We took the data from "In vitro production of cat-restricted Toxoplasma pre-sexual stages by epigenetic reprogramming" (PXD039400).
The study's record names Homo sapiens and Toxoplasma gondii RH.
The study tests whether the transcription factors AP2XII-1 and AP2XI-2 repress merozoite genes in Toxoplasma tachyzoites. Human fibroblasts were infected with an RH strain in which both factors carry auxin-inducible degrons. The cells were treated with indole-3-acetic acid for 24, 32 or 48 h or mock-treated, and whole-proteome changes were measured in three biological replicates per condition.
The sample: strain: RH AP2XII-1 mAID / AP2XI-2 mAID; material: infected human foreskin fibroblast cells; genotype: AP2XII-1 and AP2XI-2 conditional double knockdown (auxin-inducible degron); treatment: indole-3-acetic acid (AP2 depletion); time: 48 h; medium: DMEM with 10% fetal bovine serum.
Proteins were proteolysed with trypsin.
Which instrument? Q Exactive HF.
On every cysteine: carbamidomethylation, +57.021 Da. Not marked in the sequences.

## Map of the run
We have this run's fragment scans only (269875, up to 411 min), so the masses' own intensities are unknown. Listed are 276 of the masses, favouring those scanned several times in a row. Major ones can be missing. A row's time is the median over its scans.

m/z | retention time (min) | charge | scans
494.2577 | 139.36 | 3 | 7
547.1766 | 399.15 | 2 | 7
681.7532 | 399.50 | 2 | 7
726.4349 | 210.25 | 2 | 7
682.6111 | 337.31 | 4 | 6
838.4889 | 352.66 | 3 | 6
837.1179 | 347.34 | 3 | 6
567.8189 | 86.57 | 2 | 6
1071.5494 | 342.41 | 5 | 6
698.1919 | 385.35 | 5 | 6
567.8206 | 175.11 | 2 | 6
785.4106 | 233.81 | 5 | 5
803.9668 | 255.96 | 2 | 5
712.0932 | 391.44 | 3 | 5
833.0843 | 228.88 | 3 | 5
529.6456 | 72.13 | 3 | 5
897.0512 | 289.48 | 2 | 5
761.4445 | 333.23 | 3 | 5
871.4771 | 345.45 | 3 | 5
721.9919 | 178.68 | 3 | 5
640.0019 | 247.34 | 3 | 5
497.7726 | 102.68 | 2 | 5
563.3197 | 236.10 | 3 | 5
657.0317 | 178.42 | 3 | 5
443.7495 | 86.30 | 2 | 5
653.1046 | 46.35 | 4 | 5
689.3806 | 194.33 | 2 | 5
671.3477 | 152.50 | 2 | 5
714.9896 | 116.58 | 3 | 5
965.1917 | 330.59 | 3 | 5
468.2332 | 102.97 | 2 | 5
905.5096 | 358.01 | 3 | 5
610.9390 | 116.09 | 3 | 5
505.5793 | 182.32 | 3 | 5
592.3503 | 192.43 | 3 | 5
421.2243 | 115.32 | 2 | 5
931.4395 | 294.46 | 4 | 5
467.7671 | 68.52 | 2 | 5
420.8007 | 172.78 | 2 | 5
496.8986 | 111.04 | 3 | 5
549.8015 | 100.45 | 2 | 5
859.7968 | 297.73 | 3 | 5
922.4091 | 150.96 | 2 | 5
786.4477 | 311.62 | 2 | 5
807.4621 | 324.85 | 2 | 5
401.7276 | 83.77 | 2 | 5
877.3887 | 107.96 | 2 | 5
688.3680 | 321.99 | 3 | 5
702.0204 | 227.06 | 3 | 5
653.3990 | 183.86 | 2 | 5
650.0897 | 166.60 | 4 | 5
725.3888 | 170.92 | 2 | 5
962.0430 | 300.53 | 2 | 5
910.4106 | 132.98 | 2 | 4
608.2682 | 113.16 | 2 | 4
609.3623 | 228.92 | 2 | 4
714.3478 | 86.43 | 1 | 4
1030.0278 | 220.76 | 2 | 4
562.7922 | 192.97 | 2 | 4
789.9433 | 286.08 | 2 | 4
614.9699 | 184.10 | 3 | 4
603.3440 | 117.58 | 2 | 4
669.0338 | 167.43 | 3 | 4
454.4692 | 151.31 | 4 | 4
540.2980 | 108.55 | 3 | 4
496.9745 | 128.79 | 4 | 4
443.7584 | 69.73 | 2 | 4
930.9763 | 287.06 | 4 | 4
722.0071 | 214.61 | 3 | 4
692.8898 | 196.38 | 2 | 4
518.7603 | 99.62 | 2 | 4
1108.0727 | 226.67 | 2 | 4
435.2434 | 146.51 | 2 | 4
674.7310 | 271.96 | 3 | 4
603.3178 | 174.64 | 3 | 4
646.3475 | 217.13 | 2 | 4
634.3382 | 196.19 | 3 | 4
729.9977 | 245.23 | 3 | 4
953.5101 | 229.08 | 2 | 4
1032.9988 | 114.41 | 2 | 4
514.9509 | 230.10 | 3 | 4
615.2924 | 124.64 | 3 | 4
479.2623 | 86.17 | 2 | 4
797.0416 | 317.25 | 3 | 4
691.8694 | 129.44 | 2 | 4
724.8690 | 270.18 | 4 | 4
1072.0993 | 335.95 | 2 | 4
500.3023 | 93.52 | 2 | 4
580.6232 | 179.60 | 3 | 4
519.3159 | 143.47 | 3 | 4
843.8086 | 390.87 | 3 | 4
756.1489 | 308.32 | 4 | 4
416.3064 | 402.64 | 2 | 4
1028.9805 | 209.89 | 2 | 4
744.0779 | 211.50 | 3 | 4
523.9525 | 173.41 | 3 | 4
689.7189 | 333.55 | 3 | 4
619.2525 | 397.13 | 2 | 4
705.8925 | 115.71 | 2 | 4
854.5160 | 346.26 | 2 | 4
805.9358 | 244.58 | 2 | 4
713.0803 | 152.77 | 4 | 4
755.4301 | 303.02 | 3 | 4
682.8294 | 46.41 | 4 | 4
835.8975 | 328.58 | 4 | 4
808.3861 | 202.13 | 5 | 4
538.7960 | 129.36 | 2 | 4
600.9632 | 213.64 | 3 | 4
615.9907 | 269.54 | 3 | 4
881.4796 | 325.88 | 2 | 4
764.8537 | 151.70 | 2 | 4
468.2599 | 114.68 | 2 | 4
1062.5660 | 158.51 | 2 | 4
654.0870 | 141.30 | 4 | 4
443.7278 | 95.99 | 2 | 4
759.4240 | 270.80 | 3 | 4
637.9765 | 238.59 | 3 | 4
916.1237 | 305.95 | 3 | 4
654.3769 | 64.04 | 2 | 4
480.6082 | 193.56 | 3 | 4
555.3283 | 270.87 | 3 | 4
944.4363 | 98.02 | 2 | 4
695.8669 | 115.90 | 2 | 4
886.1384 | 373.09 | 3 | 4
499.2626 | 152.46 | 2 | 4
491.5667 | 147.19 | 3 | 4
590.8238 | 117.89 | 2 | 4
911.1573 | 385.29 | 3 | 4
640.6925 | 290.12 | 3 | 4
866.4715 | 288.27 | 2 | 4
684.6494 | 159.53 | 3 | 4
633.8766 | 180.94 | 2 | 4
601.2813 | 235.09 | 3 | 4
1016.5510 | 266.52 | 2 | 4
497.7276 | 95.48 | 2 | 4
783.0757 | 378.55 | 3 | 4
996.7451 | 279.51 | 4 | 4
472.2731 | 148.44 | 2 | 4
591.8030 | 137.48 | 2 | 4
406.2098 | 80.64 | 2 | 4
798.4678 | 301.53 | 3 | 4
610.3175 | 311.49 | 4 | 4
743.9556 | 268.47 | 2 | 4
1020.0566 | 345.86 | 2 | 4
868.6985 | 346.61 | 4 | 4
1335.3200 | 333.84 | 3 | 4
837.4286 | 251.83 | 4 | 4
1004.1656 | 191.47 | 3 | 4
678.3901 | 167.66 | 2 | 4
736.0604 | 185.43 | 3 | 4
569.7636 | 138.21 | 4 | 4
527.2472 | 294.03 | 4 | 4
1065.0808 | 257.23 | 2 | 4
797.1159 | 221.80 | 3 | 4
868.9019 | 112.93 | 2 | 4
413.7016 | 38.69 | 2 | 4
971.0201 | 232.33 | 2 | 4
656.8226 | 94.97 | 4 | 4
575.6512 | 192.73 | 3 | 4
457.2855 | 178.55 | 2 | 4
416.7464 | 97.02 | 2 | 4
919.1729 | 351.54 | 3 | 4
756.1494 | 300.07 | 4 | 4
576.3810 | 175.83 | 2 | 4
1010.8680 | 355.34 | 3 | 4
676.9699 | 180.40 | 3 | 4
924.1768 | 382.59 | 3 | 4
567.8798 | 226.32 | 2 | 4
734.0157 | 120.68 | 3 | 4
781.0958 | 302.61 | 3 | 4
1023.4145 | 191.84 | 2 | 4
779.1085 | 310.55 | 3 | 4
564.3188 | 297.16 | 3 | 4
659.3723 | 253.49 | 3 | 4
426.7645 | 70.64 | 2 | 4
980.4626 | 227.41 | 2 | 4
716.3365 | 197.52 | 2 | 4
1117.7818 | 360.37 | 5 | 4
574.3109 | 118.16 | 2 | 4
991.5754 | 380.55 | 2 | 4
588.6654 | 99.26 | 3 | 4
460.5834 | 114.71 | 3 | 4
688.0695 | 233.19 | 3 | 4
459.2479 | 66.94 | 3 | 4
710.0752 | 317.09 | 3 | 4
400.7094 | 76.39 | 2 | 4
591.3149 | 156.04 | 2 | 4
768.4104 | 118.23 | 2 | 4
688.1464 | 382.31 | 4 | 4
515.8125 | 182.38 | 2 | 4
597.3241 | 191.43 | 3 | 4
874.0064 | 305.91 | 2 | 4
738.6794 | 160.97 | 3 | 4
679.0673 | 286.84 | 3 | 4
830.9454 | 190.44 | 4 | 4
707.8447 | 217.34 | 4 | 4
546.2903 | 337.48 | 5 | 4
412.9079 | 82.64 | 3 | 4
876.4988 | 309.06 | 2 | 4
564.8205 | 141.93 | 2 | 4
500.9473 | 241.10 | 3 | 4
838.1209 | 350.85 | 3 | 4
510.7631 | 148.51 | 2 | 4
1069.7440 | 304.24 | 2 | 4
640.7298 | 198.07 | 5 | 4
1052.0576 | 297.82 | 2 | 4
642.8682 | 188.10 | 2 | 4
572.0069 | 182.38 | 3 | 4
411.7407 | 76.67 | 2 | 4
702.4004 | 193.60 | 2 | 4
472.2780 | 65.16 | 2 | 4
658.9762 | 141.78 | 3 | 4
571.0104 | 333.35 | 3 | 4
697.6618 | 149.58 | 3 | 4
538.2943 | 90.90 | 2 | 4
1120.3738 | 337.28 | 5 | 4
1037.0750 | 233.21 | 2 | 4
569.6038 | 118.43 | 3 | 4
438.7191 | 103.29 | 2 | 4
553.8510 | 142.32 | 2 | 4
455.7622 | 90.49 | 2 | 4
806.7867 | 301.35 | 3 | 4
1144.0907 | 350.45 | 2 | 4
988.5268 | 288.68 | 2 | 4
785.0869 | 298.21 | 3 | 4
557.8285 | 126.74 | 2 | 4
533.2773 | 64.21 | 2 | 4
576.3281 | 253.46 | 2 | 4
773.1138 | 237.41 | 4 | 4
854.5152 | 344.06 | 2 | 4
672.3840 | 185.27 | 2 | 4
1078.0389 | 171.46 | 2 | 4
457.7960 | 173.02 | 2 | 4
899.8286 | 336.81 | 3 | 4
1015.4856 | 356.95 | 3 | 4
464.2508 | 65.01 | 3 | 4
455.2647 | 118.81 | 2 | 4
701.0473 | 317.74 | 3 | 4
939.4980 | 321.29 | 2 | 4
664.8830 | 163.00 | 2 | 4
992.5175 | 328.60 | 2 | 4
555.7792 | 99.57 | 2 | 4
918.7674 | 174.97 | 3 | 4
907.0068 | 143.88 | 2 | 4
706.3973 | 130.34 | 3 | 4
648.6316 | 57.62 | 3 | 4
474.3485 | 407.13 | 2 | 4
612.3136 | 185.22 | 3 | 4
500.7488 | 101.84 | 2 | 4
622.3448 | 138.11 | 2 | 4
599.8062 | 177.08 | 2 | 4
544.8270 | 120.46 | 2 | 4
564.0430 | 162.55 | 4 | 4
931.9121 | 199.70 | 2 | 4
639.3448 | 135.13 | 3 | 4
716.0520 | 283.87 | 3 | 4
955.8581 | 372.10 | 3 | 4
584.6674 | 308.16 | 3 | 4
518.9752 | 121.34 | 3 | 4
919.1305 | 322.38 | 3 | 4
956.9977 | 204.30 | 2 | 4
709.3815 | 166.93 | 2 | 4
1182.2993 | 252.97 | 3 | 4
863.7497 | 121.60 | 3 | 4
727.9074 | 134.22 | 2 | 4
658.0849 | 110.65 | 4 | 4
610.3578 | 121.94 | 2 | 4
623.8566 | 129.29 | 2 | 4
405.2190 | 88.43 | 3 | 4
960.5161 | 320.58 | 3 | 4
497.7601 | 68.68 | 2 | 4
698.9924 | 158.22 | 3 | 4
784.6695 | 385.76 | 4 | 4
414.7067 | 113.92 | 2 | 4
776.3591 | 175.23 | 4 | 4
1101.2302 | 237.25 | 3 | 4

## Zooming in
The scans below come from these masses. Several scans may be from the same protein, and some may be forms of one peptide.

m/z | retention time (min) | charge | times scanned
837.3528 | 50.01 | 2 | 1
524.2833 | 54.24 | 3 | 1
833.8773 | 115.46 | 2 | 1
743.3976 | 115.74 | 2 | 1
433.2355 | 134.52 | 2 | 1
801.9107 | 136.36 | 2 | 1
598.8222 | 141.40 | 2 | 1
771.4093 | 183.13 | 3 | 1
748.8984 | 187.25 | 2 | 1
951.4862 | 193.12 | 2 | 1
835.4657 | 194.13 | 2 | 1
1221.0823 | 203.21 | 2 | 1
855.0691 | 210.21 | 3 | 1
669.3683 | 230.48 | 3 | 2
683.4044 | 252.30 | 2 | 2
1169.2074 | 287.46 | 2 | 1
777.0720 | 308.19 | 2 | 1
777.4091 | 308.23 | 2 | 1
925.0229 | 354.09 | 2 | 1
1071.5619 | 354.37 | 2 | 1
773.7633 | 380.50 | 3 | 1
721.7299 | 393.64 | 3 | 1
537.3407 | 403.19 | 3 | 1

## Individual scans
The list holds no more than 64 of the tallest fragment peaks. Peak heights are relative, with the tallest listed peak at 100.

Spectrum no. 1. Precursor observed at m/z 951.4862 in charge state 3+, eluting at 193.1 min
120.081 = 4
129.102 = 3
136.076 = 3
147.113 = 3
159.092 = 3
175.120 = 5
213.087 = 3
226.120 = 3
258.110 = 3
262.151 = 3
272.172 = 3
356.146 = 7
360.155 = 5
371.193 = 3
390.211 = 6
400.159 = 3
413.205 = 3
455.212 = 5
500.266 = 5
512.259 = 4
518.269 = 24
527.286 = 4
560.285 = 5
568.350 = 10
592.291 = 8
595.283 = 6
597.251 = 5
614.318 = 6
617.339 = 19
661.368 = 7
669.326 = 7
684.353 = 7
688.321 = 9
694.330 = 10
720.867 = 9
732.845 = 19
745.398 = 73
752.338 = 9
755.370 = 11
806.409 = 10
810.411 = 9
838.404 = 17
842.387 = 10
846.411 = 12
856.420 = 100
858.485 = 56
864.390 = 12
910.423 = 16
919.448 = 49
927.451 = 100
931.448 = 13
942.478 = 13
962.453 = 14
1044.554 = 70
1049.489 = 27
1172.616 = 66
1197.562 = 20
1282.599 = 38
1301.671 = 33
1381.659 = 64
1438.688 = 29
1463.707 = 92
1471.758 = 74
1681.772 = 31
Peak assignments: {"y1 +R": 175.120, "y2 +S": 262.151, "y3 +Q": 390.211, "y4 +Q": 518.269, "y5 +V": 617.339, "y6 +Q": 745.398, "y7 +I": 858.485, "y8 +W": 1044.554, "y9 +Q": 1172.616, "y10 +E": 1301.671, "y12 +GL": 1471.758, "b7++": 371.193, "b8 +D": 856.420, "b9 +A": 927.451, "b12 +PEE": 1282.599, "b13 +V": 1381.659, "b14 +G": 1438.688, "y4-H2O": 500.266, "b8-H2O": 838.404, "b9-NH3": 910.423, "internal-EQ": 258.110, "internal-PEE": 356.146, "internal-PEEV": 455.212, "immonium W": 159.092}
Candidates:
1) AVREEVGDAPEEVGLEQWIQVQQSR - probable

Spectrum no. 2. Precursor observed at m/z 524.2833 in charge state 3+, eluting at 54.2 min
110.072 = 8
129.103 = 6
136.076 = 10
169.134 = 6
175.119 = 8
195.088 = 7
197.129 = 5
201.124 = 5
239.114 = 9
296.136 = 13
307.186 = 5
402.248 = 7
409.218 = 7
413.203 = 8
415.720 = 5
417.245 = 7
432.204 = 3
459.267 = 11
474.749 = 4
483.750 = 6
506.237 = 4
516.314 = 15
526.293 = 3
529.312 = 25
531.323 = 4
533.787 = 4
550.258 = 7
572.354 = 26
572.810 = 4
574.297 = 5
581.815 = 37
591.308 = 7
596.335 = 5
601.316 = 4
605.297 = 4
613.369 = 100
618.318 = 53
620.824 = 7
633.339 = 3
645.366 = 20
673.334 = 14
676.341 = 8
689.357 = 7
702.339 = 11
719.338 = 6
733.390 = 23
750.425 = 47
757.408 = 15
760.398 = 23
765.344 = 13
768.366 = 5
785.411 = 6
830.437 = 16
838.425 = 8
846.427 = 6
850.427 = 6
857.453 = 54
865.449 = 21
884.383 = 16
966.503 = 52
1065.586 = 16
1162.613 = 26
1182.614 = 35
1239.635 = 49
Peak assignments: {"y1 +R": 175.119, "y3 +IE": 417.245, "y4 +V": 516.314, "y5 +P": 613.369, "y5++": 307.186, "y6 +H": 750.425, "y7 +D": 865.449, "y8 +T": 966.503, "y8++": 483.750, "y9 +V": 1065.586, "y10 +P": 1162.613, "y10++": 581.815, "b2 +TH": 239.114, "b3 +G": 296.136, "b4 +I": 409.218, "y5-NH3": 596.335, "y6-NH3": 733.390, "y8-H2O++": 474.749, "y10-H2O++": 572.810, "internal-PV-CO": 169.134, "internal-HG": 195.088, "internal-PV": 197.129, "internal-VT": 201.124, "internal-PVTD": 413.203, "internal-PVTDH": 550.258, "immonium H": 110.072}
Candidates:
1) THGIPVTDHPVIER - confident

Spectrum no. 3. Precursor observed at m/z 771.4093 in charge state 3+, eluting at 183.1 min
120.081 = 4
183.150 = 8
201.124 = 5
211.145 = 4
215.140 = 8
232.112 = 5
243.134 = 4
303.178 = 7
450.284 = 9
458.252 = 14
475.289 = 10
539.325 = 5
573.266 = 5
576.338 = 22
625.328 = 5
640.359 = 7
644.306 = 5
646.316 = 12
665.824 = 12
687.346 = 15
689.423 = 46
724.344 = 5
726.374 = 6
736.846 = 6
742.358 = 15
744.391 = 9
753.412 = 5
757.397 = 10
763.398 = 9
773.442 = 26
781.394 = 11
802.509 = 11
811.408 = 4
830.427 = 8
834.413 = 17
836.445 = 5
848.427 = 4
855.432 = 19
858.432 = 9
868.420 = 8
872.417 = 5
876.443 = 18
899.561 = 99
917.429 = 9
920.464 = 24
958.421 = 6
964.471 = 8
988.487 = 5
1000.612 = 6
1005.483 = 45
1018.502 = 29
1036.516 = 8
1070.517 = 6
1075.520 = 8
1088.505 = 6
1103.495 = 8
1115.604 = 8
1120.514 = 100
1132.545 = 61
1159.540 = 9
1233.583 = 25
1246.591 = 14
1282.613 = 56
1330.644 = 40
Peak assignments: {"y5": 475.289, "y6 +T": 576.338, "y7 +I": 689.423, "y8 +I": 802.509, "y9 +P": 899.561, "y9++": 450.284, "y10 +T": 1000.612, "b2 +EL": 243.134, "b7": 876.443, "y4-NH3++": 201.124, "b6-H2O": 744.391, "b7-H2O": 858.432, "b19-NH3++": 1018.502, "a2": 215.140, "immonium F": 120.081}
Candidates:
1) ELLDKYNFSSDTPIITGSALK - probable

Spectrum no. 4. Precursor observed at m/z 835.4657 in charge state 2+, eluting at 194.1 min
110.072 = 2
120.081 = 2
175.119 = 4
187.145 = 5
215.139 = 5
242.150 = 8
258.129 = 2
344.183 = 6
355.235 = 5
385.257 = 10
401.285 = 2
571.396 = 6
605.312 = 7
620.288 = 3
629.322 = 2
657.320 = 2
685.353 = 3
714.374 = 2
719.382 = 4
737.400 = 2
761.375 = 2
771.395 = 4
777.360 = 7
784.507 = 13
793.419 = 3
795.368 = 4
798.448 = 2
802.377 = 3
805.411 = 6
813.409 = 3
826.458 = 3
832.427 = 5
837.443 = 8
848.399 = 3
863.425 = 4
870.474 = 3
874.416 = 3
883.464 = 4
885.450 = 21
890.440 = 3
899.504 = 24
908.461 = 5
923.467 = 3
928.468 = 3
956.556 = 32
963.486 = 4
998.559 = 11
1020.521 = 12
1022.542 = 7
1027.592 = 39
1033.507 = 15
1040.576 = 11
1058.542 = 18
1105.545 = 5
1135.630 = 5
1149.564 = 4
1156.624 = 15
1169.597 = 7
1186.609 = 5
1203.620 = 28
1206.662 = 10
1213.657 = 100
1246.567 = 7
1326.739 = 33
Peak assignments: {"y1 +R": 175.119, "y3 +LL": 401.285, "y5 +GI": 571.396, "y7 +NV": 784.507, "y9 +GD": 956.556, "y10 +A": 1027.592, "y11 +E": 1156.624, "y12 +G": 1213.657, "y13 +I": 1326.739, "b2 +TL": 215.139, "b3 +E": 344.183, "b7": 714.374, "b8 +G": 771.395, "a2": 187.145, "precursor-H2O++": 826.458}
Candidates:
1) TLEIGEAGDNVGILLR - confident

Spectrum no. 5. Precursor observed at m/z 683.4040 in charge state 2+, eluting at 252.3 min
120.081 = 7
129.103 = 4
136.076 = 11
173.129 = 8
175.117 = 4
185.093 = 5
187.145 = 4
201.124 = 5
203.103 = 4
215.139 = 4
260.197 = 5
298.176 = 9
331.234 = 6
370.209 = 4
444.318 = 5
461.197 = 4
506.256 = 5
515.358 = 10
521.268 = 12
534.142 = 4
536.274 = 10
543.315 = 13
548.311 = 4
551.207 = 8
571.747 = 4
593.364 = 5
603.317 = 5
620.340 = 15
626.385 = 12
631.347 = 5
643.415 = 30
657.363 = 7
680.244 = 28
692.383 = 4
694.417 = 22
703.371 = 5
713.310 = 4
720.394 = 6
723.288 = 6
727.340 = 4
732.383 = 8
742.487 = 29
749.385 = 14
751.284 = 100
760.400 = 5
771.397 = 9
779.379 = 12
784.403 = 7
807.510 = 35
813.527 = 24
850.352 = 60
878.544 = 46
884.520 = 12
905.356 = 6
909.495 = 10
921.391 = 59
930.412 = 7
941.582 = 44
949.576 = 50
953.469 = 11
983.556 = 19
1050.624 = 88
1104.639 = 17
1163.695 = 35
Peak assignments: {"y3 +LAK": 331.234, "y5 +YV": 593.364, "y6 +T": 694.417, "y7 +I": 807.510, "y8 +A": 878.544, "y9 +A": 949.576, "y10 +T": 1050.624, "y11 +L": 1163.695, "b2 +TT": 203.103, "y1-H2O": 129.103, "y2-NH3": 201.124, "b2-H2O": 185.093, "b3-H2O": 298.176, "immonium Y": 136.076}
Candidates:
1) TTLTAAITYVLAK - confident

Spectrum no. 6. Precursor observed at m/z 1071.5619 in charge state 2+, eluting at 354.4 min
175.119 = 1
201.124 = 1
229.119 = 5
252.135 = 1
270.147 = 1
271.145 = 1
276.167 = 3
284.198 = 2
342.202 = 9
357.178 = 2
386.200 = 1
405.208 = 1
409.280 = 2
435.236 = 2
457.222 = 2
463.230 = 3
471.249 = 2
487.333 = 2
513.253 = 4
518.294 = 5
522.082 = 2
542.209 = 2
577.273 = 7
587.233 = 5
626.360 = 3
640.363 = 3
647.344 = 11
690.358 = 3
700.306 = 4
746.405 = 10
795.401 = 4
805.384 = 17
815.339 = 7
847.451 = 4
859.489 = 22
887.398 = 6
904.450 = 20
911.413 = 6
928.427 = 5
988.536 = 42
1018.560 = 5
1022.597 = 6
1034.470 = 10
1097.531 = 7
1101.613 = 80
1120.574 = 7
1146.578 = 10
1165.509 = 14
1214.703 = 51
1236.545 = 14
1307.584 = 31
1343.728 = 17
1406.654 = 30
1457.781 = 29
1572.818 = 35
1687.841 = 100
Peak assignments: {"y1 +R": 175.119, "y2 +T": 276.167, "y3 +E": 405.208, "y4 +L": 518.294, "y5 +E": 647.344, "y6 +V": 746.405, "y7 +L": 859.489, "y8 +E": 988.536, "y9 +L": 1101.613, "y10 +I": 1214.703, "y11 +E": 1343.728, "y12 +N": 1457.781, "y13 +D": 1572.818, "y14 +D": 1687.841, "b2 +ID": 229.119, "b3 +L": 342.202, "b8": 928.427, "a2": 201.124, "internal-NEI": 357.178, "internal-ELVE": 471.249}
Candidates:
1) IDLIDDNEILELVELETR - confident

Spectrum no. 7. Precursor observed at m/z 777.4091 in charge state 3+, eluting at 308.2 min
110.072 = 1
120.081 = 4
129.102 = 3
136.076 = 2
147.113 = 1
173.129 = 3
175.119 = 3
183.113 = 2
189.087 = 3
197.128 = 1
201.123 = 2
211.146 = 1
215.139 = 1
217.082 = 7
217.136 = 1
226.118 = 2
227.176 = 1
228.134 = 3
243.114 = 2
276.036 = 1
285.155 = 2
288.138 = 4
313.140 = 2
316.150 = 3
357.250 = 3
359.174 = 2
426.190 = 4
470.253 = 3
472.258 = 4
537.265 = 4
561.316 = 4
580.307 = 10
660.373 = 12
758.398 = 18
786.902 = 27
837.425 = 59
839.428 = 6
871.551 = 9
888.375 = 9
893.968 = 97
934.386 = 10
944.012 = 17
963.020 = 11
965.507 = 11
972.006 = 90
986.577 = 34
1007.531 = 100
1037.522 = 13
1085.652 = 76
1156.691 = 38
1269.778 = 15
Peak assignments: {"y1 +R": 175.119, "y5": 660.373, "y10++": 580.307, "y14++": 786.902, "y15++ +T": 837.425, "y16++ +L": 893.968, "y18++ +GV": 972.006, "y19++ +A": 1007.531, "b2 +SE": 217.082, "b3 +V": 316.150, "a2": 189.087, "internal-SL-CO": 173.129, "internal-SL-H2O": 183.113, "internal-LT-H2O": 197.128, "internal-SL": 201.123, "internal-LT": 215.139, "internal-LN": 228.134}
Candidates:
1) SEVAGVLTALNDVLGDDESLRR with an M+1 precursor - probable

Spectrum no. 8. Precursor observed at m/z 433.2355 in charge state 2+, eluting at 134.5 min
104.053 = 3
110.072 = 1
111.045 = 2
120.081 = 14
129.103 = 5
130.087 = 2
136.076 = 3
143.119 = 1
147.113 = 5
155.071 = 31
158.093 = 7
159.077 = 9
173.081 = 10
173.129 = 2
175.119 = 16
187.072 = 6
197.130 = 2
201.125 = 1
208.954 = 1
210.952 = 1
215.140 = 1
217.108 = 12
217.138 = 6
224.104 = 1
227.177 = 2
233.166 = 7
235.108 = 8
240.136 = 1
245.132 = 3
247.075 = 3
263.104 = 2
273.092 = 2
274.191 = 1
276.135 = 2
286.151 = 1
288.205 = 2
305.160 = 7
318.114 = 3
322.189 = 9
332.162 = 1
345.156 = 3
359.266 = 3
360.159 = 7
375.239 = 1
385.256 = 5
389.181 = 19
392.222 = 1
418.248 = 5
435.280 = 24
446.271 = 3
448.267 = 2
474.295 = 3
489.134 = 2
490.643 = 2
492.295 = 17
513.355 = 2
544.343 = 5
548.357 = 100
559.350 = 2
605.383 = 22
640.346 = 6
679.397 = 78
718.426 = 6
Peak assignments: {"y1 +R": 175.119, "y2 +F": 322.189, "y4 +LL": 548.357, "y5 +M": 679.397, "b2 +DA": 187.072, "b3 +M": 318.114, "y1-NH3": 158.093, "y2-NH3": 305.160, "y3-NH3": 418.248, "a2": 159.077, "internal-ML-CO": 217.138, "internal-LL": 227.177, "internal-ML": 245.132, "immonium M": 104.053, "immonium F": 120.081}
Candidates:
1) DAMLLFR - confident

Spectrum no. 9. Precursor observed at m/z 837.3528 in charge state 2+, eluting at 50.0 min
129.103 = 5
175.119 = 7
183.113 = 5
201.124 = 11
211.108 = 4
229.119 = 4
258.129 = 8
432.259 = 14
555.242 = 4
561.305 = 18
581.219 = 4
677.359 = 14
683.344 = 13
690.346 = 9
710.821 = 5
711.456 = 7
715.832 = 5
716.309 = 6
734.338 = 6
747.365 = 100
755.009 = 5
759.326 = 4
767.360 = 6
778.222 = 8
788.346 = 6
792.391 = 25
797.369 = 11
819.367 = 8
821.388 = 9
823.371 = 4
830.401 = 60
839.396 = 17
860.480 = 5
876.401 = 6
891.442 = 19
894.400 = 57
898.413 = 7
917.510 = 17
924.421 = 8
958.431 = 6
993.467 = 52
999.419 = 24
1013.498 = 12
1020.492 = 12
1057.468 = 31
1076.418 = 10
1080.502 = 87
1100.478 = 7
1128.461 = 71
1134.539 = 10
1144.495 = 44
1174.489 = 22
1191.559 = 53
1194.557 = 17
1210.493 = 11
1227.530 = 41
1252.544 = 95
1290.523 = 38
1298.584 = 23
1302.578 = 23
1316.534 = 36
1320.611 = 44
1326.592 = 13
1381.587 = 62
Peak assignments: {"y1 +R": 175.119, "y4 +SGI": 432.259, "y5 +E": 561.305, "y6 +E": 690.346, "y7 +G": 747.365, "y8 +M(+15.99)": 894.400, "y9 +Y": 1057.468, "y10 +S": 1144.495, "y12 +GD": 1316.534, "b2 +EV": 229.119, "y8-CH4SO": 830.401, "y8-H2O": 876.401, "y9-CH4SO": 993.467, "y10-CH4SO": 1080.502, "y12-CH4SO": 1252.544, "y13-CH4SO": 1381.587, "b2-H2O": 211.108, "a2": 201.124}
Candidates:
1) EVEGDSYM(+15.99)GEESGIR - confident
Probable second peptide in the scan: RQYYGESDEVVAEK (2+), giving b8 999.419, b9 1128.461, b10 1227.530, b11 1326.592

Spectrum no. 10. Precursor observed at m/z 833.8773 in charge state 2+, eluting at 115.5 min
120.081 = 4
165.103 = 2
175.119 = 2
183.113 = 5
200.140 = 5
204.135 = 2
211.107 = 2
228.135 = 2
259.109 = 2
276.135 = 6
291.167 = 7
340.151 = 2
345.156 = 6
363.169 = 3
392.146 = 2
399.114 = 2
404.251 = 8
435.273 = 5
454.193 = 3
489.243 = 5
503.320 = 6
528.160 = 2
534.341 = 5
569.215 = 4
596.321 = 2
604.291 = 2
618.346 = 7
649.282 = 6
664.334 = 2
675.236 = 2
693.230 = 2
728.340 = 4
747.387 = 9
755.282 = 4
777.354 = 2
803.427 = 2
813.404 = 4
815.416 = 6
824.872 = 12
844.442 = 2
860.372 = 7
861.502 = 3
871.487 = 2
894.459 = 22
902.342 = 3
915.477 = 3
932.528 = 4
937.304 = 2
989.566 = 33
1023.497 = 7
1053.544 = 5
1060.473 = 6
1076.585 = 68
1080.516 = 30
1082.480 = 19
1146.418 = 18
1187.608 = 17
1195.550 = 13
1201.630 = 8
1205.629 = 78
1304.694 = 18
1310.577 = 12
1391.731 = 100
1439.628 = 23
Peak assignments: {"y2 +GK": 204.135, "y3 +S": 291.167, "y4 +L": 404.251, "y5 +V": 503.320, "y6 +D": 618.346, "y7 +E": 747.387, "y8 +F": 894.459, "y9 +E": 1023.497, "y10 +G": 1080.516, "y11 +D": 1195.550, "y12 +D": 1310.577, "y13 +E": 1439.628, "b2 +QV": 228.135, "b2-NH3": 211.107, "b3-NH3": 340.151, "b4-H2O": 454.193, "b7-H2O": 755.282, "b10-H2O": 1146.418, "a2": 200.140, "precursor-H2O++": 824.872, "internal-FED": 392.146, "immonium F": 120.081}
Candidates:
1) QVEDDGEFEDVLSGK - confident
Probable second peptide in the scan: FQSVESGANNVVFIR (2+), giving y1 175.119, b2 276.135, b3 363.169, y3 435.273, y4 534.341, y8 932.528, y10 1076.585, y11 1205.629, y12 1304.694, y13 1391.731

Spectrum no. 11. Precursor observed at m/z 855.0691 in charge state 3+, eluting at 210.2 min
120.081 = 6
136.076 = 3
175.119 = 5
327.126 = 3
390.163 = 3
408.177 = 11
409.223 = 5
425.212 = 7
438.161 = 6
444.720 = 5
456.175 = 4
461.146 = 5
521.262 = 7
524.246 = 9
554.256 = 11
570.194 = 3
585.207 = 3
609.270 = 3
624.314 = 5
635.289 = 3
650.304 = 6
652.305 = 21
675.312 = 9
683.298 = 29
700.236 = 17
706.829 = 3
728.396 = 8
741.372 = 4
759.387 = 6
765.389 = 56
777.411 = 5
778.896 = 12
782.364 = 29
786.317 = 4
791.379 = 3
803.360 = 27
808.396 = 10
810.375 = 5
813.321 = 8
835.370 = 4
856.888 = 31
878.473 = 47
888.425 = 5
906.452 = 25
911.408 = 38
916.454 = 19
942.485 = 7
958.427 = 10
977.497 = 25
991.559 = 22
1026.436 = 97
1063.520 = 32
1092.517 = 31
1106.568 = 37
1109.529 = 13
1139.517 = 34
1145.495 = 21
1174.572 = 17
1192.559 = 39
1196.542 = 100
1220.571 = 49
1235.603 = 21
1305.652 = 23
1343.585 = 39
Peak assignments: {"y1 +R": 175.119, "y3 +SY": 425.212, "y4 +E": 554.256, "y5 +E": 683.298, "y6 +V": 782.364, "y7 +E": 911.408, "y8 +D": 1026.436, "y9 +L": 1139.517, "y10 +G": 1196.542, "b7": 777.411, "b8 +E": 906.452, "b9 +A": 977.497, "b10 +D": 1092.517, "b11 +Q": 1220.571, "b8-H2O++": 444.720, "b12-H2O++": 675.312, "immonium F": 120.081, "immonium Y": 136.076}
Candidates:
1) KGTLFETEADQFGLDEVEESYR - confident
Probable second peptide in the scan: QQSEEDLLLQDFSR (2+), giving y4 524.246, y5 652.305, y6 765.389, y7 878.473, y8 991.559

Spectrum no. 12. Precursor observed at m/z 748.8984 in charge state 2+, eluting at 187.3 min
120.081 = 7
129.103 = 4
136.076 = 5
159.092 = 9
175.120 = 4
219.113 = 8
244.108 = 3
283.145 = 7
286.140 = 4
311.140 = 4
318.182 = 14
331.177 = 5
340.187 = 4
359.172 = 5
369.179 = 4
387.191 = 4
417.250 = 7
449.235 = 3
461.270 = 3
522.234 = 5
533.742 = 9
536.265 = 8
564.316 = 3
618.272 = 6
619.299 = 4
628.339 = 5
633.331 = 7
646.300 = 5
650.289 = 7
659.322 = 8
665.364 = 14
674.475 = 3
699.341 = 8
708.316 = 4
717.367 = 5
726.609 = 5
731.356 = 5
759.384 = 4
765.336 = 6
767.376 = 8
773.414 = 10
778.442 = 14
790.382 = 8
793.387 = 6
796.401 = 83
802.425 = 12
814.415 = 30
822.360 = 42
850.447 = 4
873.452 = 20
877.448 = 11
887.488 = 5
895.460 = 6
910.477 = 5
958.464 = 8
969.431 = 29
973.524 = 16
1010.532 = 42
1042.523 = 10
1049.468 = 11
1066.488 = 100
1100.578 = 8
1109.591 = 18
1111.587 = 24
Peak assignments: {"y4": 461.270, "y6 +GF": 665.364, "y7 +L": 778.442, "y9 +TM": 1010.532, "y10 +V": 1109.591, "b3 +LGD": 286.140, "b4 +T": 387.191, "y1-H2O": 129.103, "b4-H2O": 369.179, "immonium F": 120.081}
Candidates:
1) LGDTVTMLGFNISK with an M+1 precursor - probable

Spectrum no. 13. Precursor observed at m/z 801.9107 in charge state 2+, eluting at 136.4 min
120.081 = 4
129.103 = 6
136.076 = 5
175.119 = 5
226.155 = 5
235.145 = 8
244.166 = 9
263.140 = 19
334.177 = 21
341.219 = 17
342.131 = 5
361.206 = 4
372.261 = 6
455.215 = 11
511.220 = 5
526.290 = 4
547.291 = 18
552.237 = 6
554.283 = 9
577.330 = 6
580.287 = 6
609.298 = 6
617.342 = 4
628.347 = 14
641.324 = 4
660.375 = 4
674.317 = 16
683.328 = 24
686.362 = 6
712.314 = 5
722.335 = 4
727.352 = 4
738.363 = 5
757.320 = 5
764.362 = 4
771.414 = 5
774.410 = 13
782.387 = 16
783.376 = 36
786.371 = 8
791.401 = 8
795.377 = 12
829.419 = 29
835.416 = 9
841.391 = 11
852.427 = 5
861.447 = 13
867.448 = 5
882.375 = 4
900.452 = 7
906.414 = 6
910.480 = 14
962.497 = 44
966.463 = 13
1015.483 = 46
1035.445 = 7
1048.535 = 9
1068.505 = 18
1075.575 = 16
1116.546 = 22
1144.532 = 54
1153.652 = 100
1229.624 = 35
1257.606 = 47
Peak assignments: {"y3 +VDK": 361.206, "y4 +W": 547.291, "y5 +I": 660.375, "y6 +N": 774.410, "y7 +S": 861.447, "y8 +T": 962.497, "y9 +L": 1075.575, "b6": 641.324, "b8 +TS": 829.419, "y1-H2O": 129.103, "b5-NH3": 511.220}
Candidates:
1) ALDNNLTSNIWVDK - confident

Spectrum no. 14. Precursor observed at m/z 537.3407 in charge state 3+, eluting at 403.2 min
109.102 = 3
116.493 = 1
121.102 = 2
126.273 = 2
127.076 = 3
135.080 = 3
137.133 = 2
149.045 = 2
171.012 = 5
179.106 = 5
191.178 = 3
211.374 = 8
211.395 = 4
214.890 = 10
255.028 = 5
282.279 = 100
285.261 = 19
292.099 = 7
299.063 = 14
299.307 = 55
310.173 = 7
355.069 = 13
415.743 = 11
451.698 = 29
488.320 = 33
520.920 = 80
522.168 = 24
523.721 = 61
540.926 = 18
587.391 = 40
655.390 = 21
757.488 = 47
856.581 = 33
Peak assignments: {"y4": 488.320, "y5 +V": 587.391, "y7 +AV": 757.488, "b8": 655.390}
Candidates:
1) TAVGLAAAVVAVVSLLR - probable

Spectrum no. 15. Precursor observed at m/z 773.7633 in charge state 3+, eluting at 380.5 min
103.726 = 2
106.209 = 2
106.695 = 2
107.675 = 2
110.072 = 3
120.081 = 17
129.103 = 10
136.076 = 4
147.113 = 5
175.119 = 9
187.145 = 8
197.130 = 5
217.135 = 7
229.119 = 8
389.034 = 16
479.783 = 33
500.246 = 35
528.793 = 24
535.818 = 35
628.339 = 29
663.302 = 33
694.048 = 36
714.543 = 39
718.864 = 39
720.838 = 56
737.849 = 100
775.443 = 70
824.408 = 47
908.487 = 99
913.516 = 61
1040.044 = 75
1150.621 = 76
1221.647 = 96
Peak assignments: {"y1 +R": 175.119, "y8": 908.487, "y10 +IE": 1150.621, "y11 +A": 1221.647, "b4": 500.246, "b5 +K": 628.339, "y7-H2O": 775.443, "immonium F": 120.081}
Candidates:
1) RDLDKPFLLAIEDIFSITGR - probable

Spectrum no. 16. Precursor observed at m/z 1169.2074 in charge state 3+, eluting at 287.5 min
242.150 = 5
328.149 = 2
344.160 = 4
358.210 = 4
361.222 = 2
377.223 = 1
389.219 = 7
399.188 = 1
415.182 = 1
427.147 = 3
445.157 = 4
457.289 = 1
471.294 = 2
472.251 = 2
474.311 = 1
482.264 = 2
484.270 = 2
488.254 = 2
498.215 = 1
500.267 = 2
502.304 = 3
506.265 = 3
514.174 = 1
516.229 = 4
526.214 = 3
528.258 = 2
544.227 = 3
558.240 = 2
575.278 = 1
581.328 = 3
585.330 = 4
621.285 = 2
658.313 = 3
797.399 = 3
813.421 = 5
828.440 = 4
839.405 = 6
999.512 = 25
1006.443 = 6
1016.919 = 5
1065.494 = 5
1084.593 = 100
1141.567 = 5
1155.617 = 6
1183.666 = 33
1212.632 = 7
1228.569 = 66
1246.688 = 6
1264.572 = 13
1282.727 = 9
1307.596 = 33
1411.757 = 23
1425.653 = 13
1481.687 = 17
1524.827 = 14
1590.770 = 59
Peak assignments: {"y3 +MVK": 377.223, "y4 +E": 506.265, "y5 +D": 621.285, "y7 +AF": 839.405, "y21++": 1228.569, "y23++ +SA": 1307.596, "b4": 445.157, "b5 +V": 544.227, "y4-H2O": 488.254, "b4-H2O": 427.147, "b5-H2O": 526.214, "a5": 516.229, "internal-PTE": 328.149, "internal-APTE": 399.188, "internal-AEDV": 415.182}
Candidates:
1) EAEDVLSFSAPTEAINEYEVAREDAFDEMVK with an M+1 precursor - likely
2) EAEDVLSFSAPTEAIN(+0.98)EYEVAREDAFDEMVK - unlikely

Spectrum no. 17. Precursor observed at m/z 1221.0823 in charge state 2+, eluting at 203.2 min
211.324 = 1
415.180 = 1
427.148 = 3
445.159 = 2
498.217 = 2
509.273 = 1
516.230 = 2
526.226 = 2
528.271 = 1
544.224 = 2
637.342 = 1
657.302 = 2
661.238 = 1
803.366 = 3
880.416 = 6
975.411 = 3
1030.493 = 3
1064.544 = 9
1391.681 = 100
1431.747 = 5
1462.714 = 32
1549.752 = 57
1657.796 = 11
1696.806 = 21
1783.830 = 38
Peak assignments: {"y5": 637.342, "y7 +NE": 880.416, "y9 +AI": 1064.544, "y12 +PTE": 1391.681, "y13 +A": 1462.714, "y14 +S": 1549.752, "y15 +F": 1696.806, "y16 +S": 1783.830, "b4": 445.159, "b5 +V": 544.224, "b6 +L": 657.302, "b4-H2O": 427.148, "a5": 516.230, "internal-AEDV": 415.180}
Candidates:
1) EAEDVLSFSAPTEAINEYEVAR with an M+1 precursor - probable

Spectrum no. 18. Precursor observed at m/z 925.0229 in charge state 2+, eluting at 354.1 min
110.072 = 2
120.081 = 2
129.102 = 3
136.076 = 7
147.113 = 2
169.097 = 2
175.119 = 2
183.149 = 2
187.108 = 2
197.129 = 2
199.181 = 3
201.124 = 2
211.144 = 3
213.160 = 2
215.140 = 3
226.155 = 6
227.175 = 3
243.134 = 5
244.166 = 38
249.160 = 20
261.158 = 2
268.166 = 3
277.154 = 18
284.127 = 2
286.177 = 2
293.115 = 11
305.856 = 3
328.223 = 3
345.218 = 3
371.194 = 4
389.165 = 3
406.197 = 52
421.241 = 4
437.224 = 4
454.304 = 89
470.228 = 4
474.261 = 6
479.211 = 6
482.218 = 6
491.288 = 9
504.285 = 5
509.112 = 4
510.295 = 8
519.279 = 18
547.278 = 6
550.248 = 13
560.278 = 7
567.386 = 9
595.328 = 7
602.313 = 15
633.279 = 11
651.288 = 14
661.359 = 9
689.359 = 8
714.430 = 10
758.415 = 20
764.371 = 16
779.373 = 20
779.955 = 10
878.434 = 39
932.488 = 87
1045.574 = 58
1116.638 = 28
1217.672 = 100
Peak assignments: {"y1 +K": 147.113, "y2 +P": 244.166, "y4 +PL": 454.304, "y5 +I": 567.386, "y9": 1045.574, "y10 +A": 1116.638, "y11 +T": 1217.672, "b2 +IY": 277.154, "b3 +E": 406.197, "b4 +L": 519.279, "y1-H2O": 129.102, "y2-H2O": 226.155, "a2": 249.160, "a4": 491.288, "internal-IP-CO": 183.149, "internal-LT-H2O": 197.129, "internal-LL-CO": 199.181, "internal-IP": 211.144, "internal-LT": 215.140, "internal-LL": 227.175, "internal-EL": 243.134, "internal-LTA-H2O": 268.166, "internal-LTA": 286.177, "internal-YE": 293.115, "internal-LLT": 328.223, "internal-LDSY": 479.211, "immonium Y": 136.076}
Candidates:
1) IYELLTALDSYIPLPK - confident

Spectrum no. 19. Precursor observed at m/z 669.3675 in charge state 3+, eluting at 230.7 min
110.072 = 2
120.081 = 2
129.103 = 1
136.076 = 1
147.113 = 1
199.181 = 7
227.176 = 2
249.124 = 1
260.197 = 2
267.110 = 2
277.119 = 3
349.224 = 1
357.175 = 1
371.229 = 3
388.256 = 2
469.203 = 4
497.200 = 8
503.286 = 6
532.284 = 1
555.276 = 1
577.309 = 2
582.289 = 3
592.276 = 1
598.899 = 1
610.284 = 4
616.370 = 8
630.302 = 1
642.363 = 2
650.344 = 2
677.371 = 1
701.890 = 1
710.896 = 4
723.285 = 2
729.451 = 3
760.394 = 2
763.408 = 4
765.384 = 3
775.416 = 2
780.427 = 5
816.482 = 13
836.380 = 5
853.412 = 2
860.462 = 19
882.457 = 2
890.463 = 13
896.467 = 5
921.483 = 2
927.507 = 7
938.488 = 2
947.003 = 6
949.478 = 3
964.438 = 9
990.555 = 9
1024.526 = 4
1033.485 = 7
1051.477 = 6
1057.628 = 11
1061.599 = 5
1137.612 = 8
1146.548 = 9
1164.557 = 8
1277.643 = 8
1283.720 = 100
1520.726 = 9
Peak assignments: {"y1 +K": 147.113, "y2 +L": 260.197, "y3 +Q": 388.256, "y4 +D": 503.286, "y5 +L": 616.370, "y6 +L": 729.451, "y7 +S": 816.482, "y9 +LQ": 1057.628, "y11 +PE": 1283.720, "y11++": 642.363, "y12++ +H": 710.896, "y13++ +E": 775.416, "y15++ +TE": 890.463, "y16++ +L": 947.003, "b2 +IL": 227.176, "b11": 1277.643, "y1-H2O": 129.103, "y3-NH3": 371.229, "y8-NH3": 927.507, "y12-H2O++": 701.890, "y16-NH3++": 938.488, "b16-H2O++": 921.483, "a2": 199.181, "internal-EH": 267.110, "internal-LDQ": 357.175, "internal-TEEH": 497.200, "internal-PELQS": 555.276, "immonium H": 110.072}
Candidates:
1) ILTEEHPELQSLLDQLK - confident

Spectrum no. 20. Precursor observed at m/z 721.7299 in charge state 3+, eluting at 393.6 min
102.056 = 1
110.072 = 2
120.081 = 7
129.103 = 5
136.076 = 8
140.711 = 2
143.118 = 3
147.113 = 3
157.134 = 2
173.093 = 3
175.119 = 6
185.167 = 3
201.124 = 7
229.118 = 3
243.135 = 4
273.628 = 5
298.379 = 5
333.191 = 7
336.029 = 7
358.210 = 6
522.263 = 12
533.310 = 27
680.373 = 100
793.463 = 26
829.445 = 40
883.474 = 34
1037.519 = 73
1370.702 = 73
Peak assignments: {"y1 +R": 175.119, "y3 +TG": 333.191, "y5 +SI": 533.310, "y6 +F": 680.373, "y7 +I": 793.463, "y9 +ED": 1037.519, "b2 +DL": 229.118, "b7": 829.445, "b12": 1370.702, "a2": 201.124, "internal-IE": 243.135, "internal-PFL": 358.210, "immonium E": 102.056, "immonium F": 120.081}
Candidates:
1) DLDKPFLLAIEDIFSITGR - probable

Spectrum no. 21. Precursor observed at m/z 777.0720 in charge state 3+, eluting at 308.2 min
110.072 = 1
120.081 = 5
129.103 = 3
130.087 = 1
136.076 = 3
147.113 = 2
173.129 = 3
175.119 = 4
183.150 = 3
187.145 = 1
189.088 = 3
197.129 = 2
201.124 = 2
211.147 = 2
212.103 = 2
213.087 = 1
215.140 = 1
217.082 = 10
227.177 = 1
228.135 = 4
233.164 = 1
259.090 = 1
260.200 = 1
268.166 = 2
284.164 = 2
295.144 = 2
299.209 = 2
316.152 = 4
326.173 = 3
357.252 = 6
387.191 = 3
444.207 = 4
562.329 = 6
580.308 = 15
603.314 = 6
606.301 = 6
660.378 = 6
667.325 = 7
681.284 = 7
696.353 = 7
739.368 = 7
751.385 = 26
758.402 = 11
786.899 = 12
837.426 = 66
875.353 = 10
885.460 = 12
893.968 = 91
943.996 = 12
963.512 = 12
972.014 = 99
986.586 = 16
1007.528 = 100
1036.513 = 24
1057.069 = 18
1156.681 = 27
Peak assignments: {"y1 +R": 175.119, "y5": 660.378, "y10++": 580.308, "y13++ +LND": 751.385, "y14++ +A": 786.899, "y15++ +T": 837.426, "y16++ +L": 893.968, "y18++ +GV": 972.014, "y19++ +A": 1007.528, "y20++ +V": 1057.069, "b2 +SE": 217.082, "b3 +V": 316.152, "b4 +A": 387.191, "b5 +G": 444.207, "y16-NH3++": 885.460, "y18-NH3++": 963.512, "a2": 189.088, "internal-SL-CO": 173.129, "internal-LT-CO": 187.145, "internal-LT-H2O": 197.129, "internal-SL": 201.124, "internal-LT": 215.140, "internal-LN": 228.135}
Candidates:
1) SEVAGVLTALNDVLGDDESLRR - confident

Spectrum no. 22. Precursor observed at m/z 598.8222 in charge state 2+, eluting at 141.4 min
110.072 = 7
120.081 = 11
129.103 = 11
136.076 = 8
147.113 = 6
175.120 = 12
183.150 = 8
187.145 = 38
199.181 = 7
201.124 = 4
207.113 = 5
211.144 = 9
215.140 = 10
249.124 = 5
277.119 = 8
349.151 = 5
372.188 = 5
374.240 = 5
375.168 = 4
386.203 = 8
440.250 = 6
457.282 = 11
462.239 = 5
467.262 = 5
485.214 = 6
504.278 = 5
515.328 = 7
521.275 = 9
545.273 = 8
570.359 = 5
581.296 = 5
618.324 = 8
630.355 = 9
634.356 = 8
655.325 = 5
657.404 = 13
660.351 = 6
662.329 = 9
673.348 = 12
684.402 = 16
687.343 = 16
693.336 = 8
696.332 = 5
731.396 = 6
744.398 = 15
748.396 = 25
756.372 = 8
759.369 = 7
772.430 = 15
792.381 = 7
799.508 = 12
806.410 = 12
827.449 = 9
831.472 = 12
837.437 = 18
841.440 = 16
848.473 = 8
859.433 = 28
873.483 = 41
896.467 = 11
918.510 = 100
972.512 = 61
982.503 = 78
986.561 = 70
Peak assignments: {"y1 +K": 147.113, "y3 +LN": 374.240, "y4 +M(+15.99)": 521.275, "y5 +L": 634.356, "y6 +N": 748.396, "y8 +SF": 982.503, "b2 +TL": 215.140, "y1-H2O": 129.103, "y5-CH4SO": 570.359, "y6-CH4SO": 684.402, "y7-CH4SO": 831.472, "y8-CH4SO": 918.510, "b5-H2O": 545.273, "a2": 187.145, "internal-SFN": 349.151, "internal-NLM(+15.99)": 375.168, "immonium F": 120.081}
Candidates:
1) TLSFNLM(+15.99)LNK - confident

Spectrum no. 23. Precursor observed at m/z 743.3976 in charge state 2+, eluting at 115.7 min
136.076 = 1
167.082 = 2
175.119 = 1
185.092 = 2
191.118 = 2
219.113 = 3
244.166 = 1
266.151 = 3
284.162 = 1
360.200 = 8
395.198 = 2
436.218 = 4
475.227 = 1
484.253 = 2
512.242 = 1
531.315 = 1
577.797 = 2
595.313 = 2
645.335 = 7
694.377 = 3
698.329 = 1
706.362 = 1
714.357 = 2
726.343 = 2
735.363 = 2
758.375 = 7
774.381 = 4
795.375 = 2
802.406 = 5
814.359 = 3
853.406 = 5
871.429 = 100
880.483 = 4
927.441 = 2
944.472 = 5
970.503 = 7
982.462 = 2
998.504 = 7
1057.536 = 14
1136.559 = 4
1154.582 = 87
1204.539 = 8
Peak assignments: {"y1 +R": 175.119, "y3 +GQ": 360.200, "y4 +D": 475.227, "y6 +AV": 645.335, "y7 +E": 774.381, "y8 +P": 871.429, "y8++": 436.218, "y9 +V": 970.503, "y10 +S": 1057.536, "y11 +P": 1154.582, "y11++": 577.797, "b2 +AF": 219.113, "a2": 191.118, "internal-PS-H2O": 167.082, "internal-PS": 185.092, "internal-PSV-H2O": 266.151, "internal-PSV": 284.162}
Candidates:
1) AFIPSVPEAVDGQR - probable

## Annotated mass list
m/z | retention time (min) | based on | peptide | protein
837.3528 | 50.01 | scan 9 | EVEGDSYM(+15.99)GEESGIR | Sas10 C-terminal domain-containing protein (A0A125YFQ7)
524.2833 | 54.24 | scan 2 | THGIPVTDHPVIER | Sas10 C-terminal domain-containing protein (A0A125YFQ7)
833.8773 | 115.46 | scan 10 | QVEDDGEFEDVLSGK | Sas10 C-terminal domain-containing protein (A0A125YFQ7)
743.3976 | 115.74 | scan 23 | AFIPSVPEAVDGQR | Sas10 C-terminal domain-containing protein (A0A125YFQ7)
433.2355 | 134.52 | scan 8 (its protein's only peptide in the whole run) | DAMLLFR | Preprotein translocase subunit Sec66 (A0A125YN75) (rests on one peptide)
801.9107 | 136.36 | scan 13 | ALDNNLTSNIWVDK | tufA
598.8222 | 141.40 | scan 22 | TLSFNLM(+15.99)LNK | Sas10 C-terminal domain-containing protein (A0A125YFQ7)
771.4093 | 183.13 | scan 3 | ELLDKYNFSSDTPIITGSALK | tufA
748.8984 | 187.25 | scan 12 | LGDTVTMLGFNISK with an M+1 precursor | tufA
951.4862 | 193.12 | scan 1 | AVREEVGDAPEEVGLEQWIQVQQSR | Sas10 C-terminal domain-containing protein (A0A125YFQ7)
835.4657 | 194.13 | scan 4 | TLEIGEAGDNVGILLR | tufA
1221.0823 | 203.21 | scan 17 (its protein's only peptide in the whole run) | EAEDVLSFSAPTEAINEYEVAR with an M+1 precursor | Preprotein translocase subunit Sec66 (A0A125YN75) (rests on one peptide)
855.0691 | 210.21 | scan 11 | KGTLFETEADQFGLDEVEESYR | Sas10 C-terminal domain-containing protein (A0A125YFQ7)
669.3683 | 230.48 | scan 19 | ILTEEHPELQSLLDQLK | Sas10 C-terminal domain-containing protein (A0A125YFQ7)
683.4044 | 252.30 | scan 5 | TTLTAAITYVLAK | tufA
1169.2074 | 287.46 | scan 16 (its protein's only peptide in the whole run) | EAEDVLSFSAPTEAINEYEVAREDAFDEMVK with an M+1 precursor (uncertain) | Preprotein translocase subunit Sec66 (A0A125YN75) (rests on one peptide)
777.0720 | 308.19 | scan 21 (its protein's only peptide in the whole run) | SEVAGVLTALNDVLGDDESLRR | Magnesium transporter (B9PG28) (rests on one peptide)
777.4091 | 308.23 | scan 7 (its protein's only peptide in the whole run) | SEVAGVLTALNDVLGDDESLRR with an M+1 precursor | Magnesium transporter (B9PG28) (rests on one peptide)
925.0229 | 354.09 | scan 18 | IYELLTALDSYIPLPK | tufA
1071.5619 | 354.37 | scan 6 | IDLIDDNEILELVELETR | tufA
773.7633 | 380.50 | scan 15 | RDLDKPFLLAIEDIFSITGR | tufA
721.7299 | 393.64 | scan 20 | DLDKPFLLAIEDIFSITGR | tufA
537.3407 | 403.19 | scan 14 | TAVGLAAAVVAVVSLLR | GRA5

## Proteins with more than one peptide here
- Scans 1, 2, 9, 10, 11, 19, 22 and 23: 8 peptides of Sas10 C-terminal domain-containing protein (BN1205_101930, A0A125YFQ7, Toxoplasma gondii). These scans cover residues 41-62, 268-284, 337-350, 485-509, 635-644, 652-666, 716-729 and 776-790 of its 800 residues.
- Scans 3, 4, 5, 6, 12, 13, 15, 18 and 20: 9 peptides of Elongation factor Tu, apicoplast (tufA, Q9TMM9, Toxoplasma gondii). These scans cover residues 26-38, 138-226, 241-254 and 267-282 of its 401 residues.
- Scans 8, 16 and 17: 3 peptides of Preprotein translocase subunit Sec66 (TGVEG_224960, A0A125YN75, Toxoplasma gondii). These scans cover residues 42-72 and 179-185 of its 247 residues.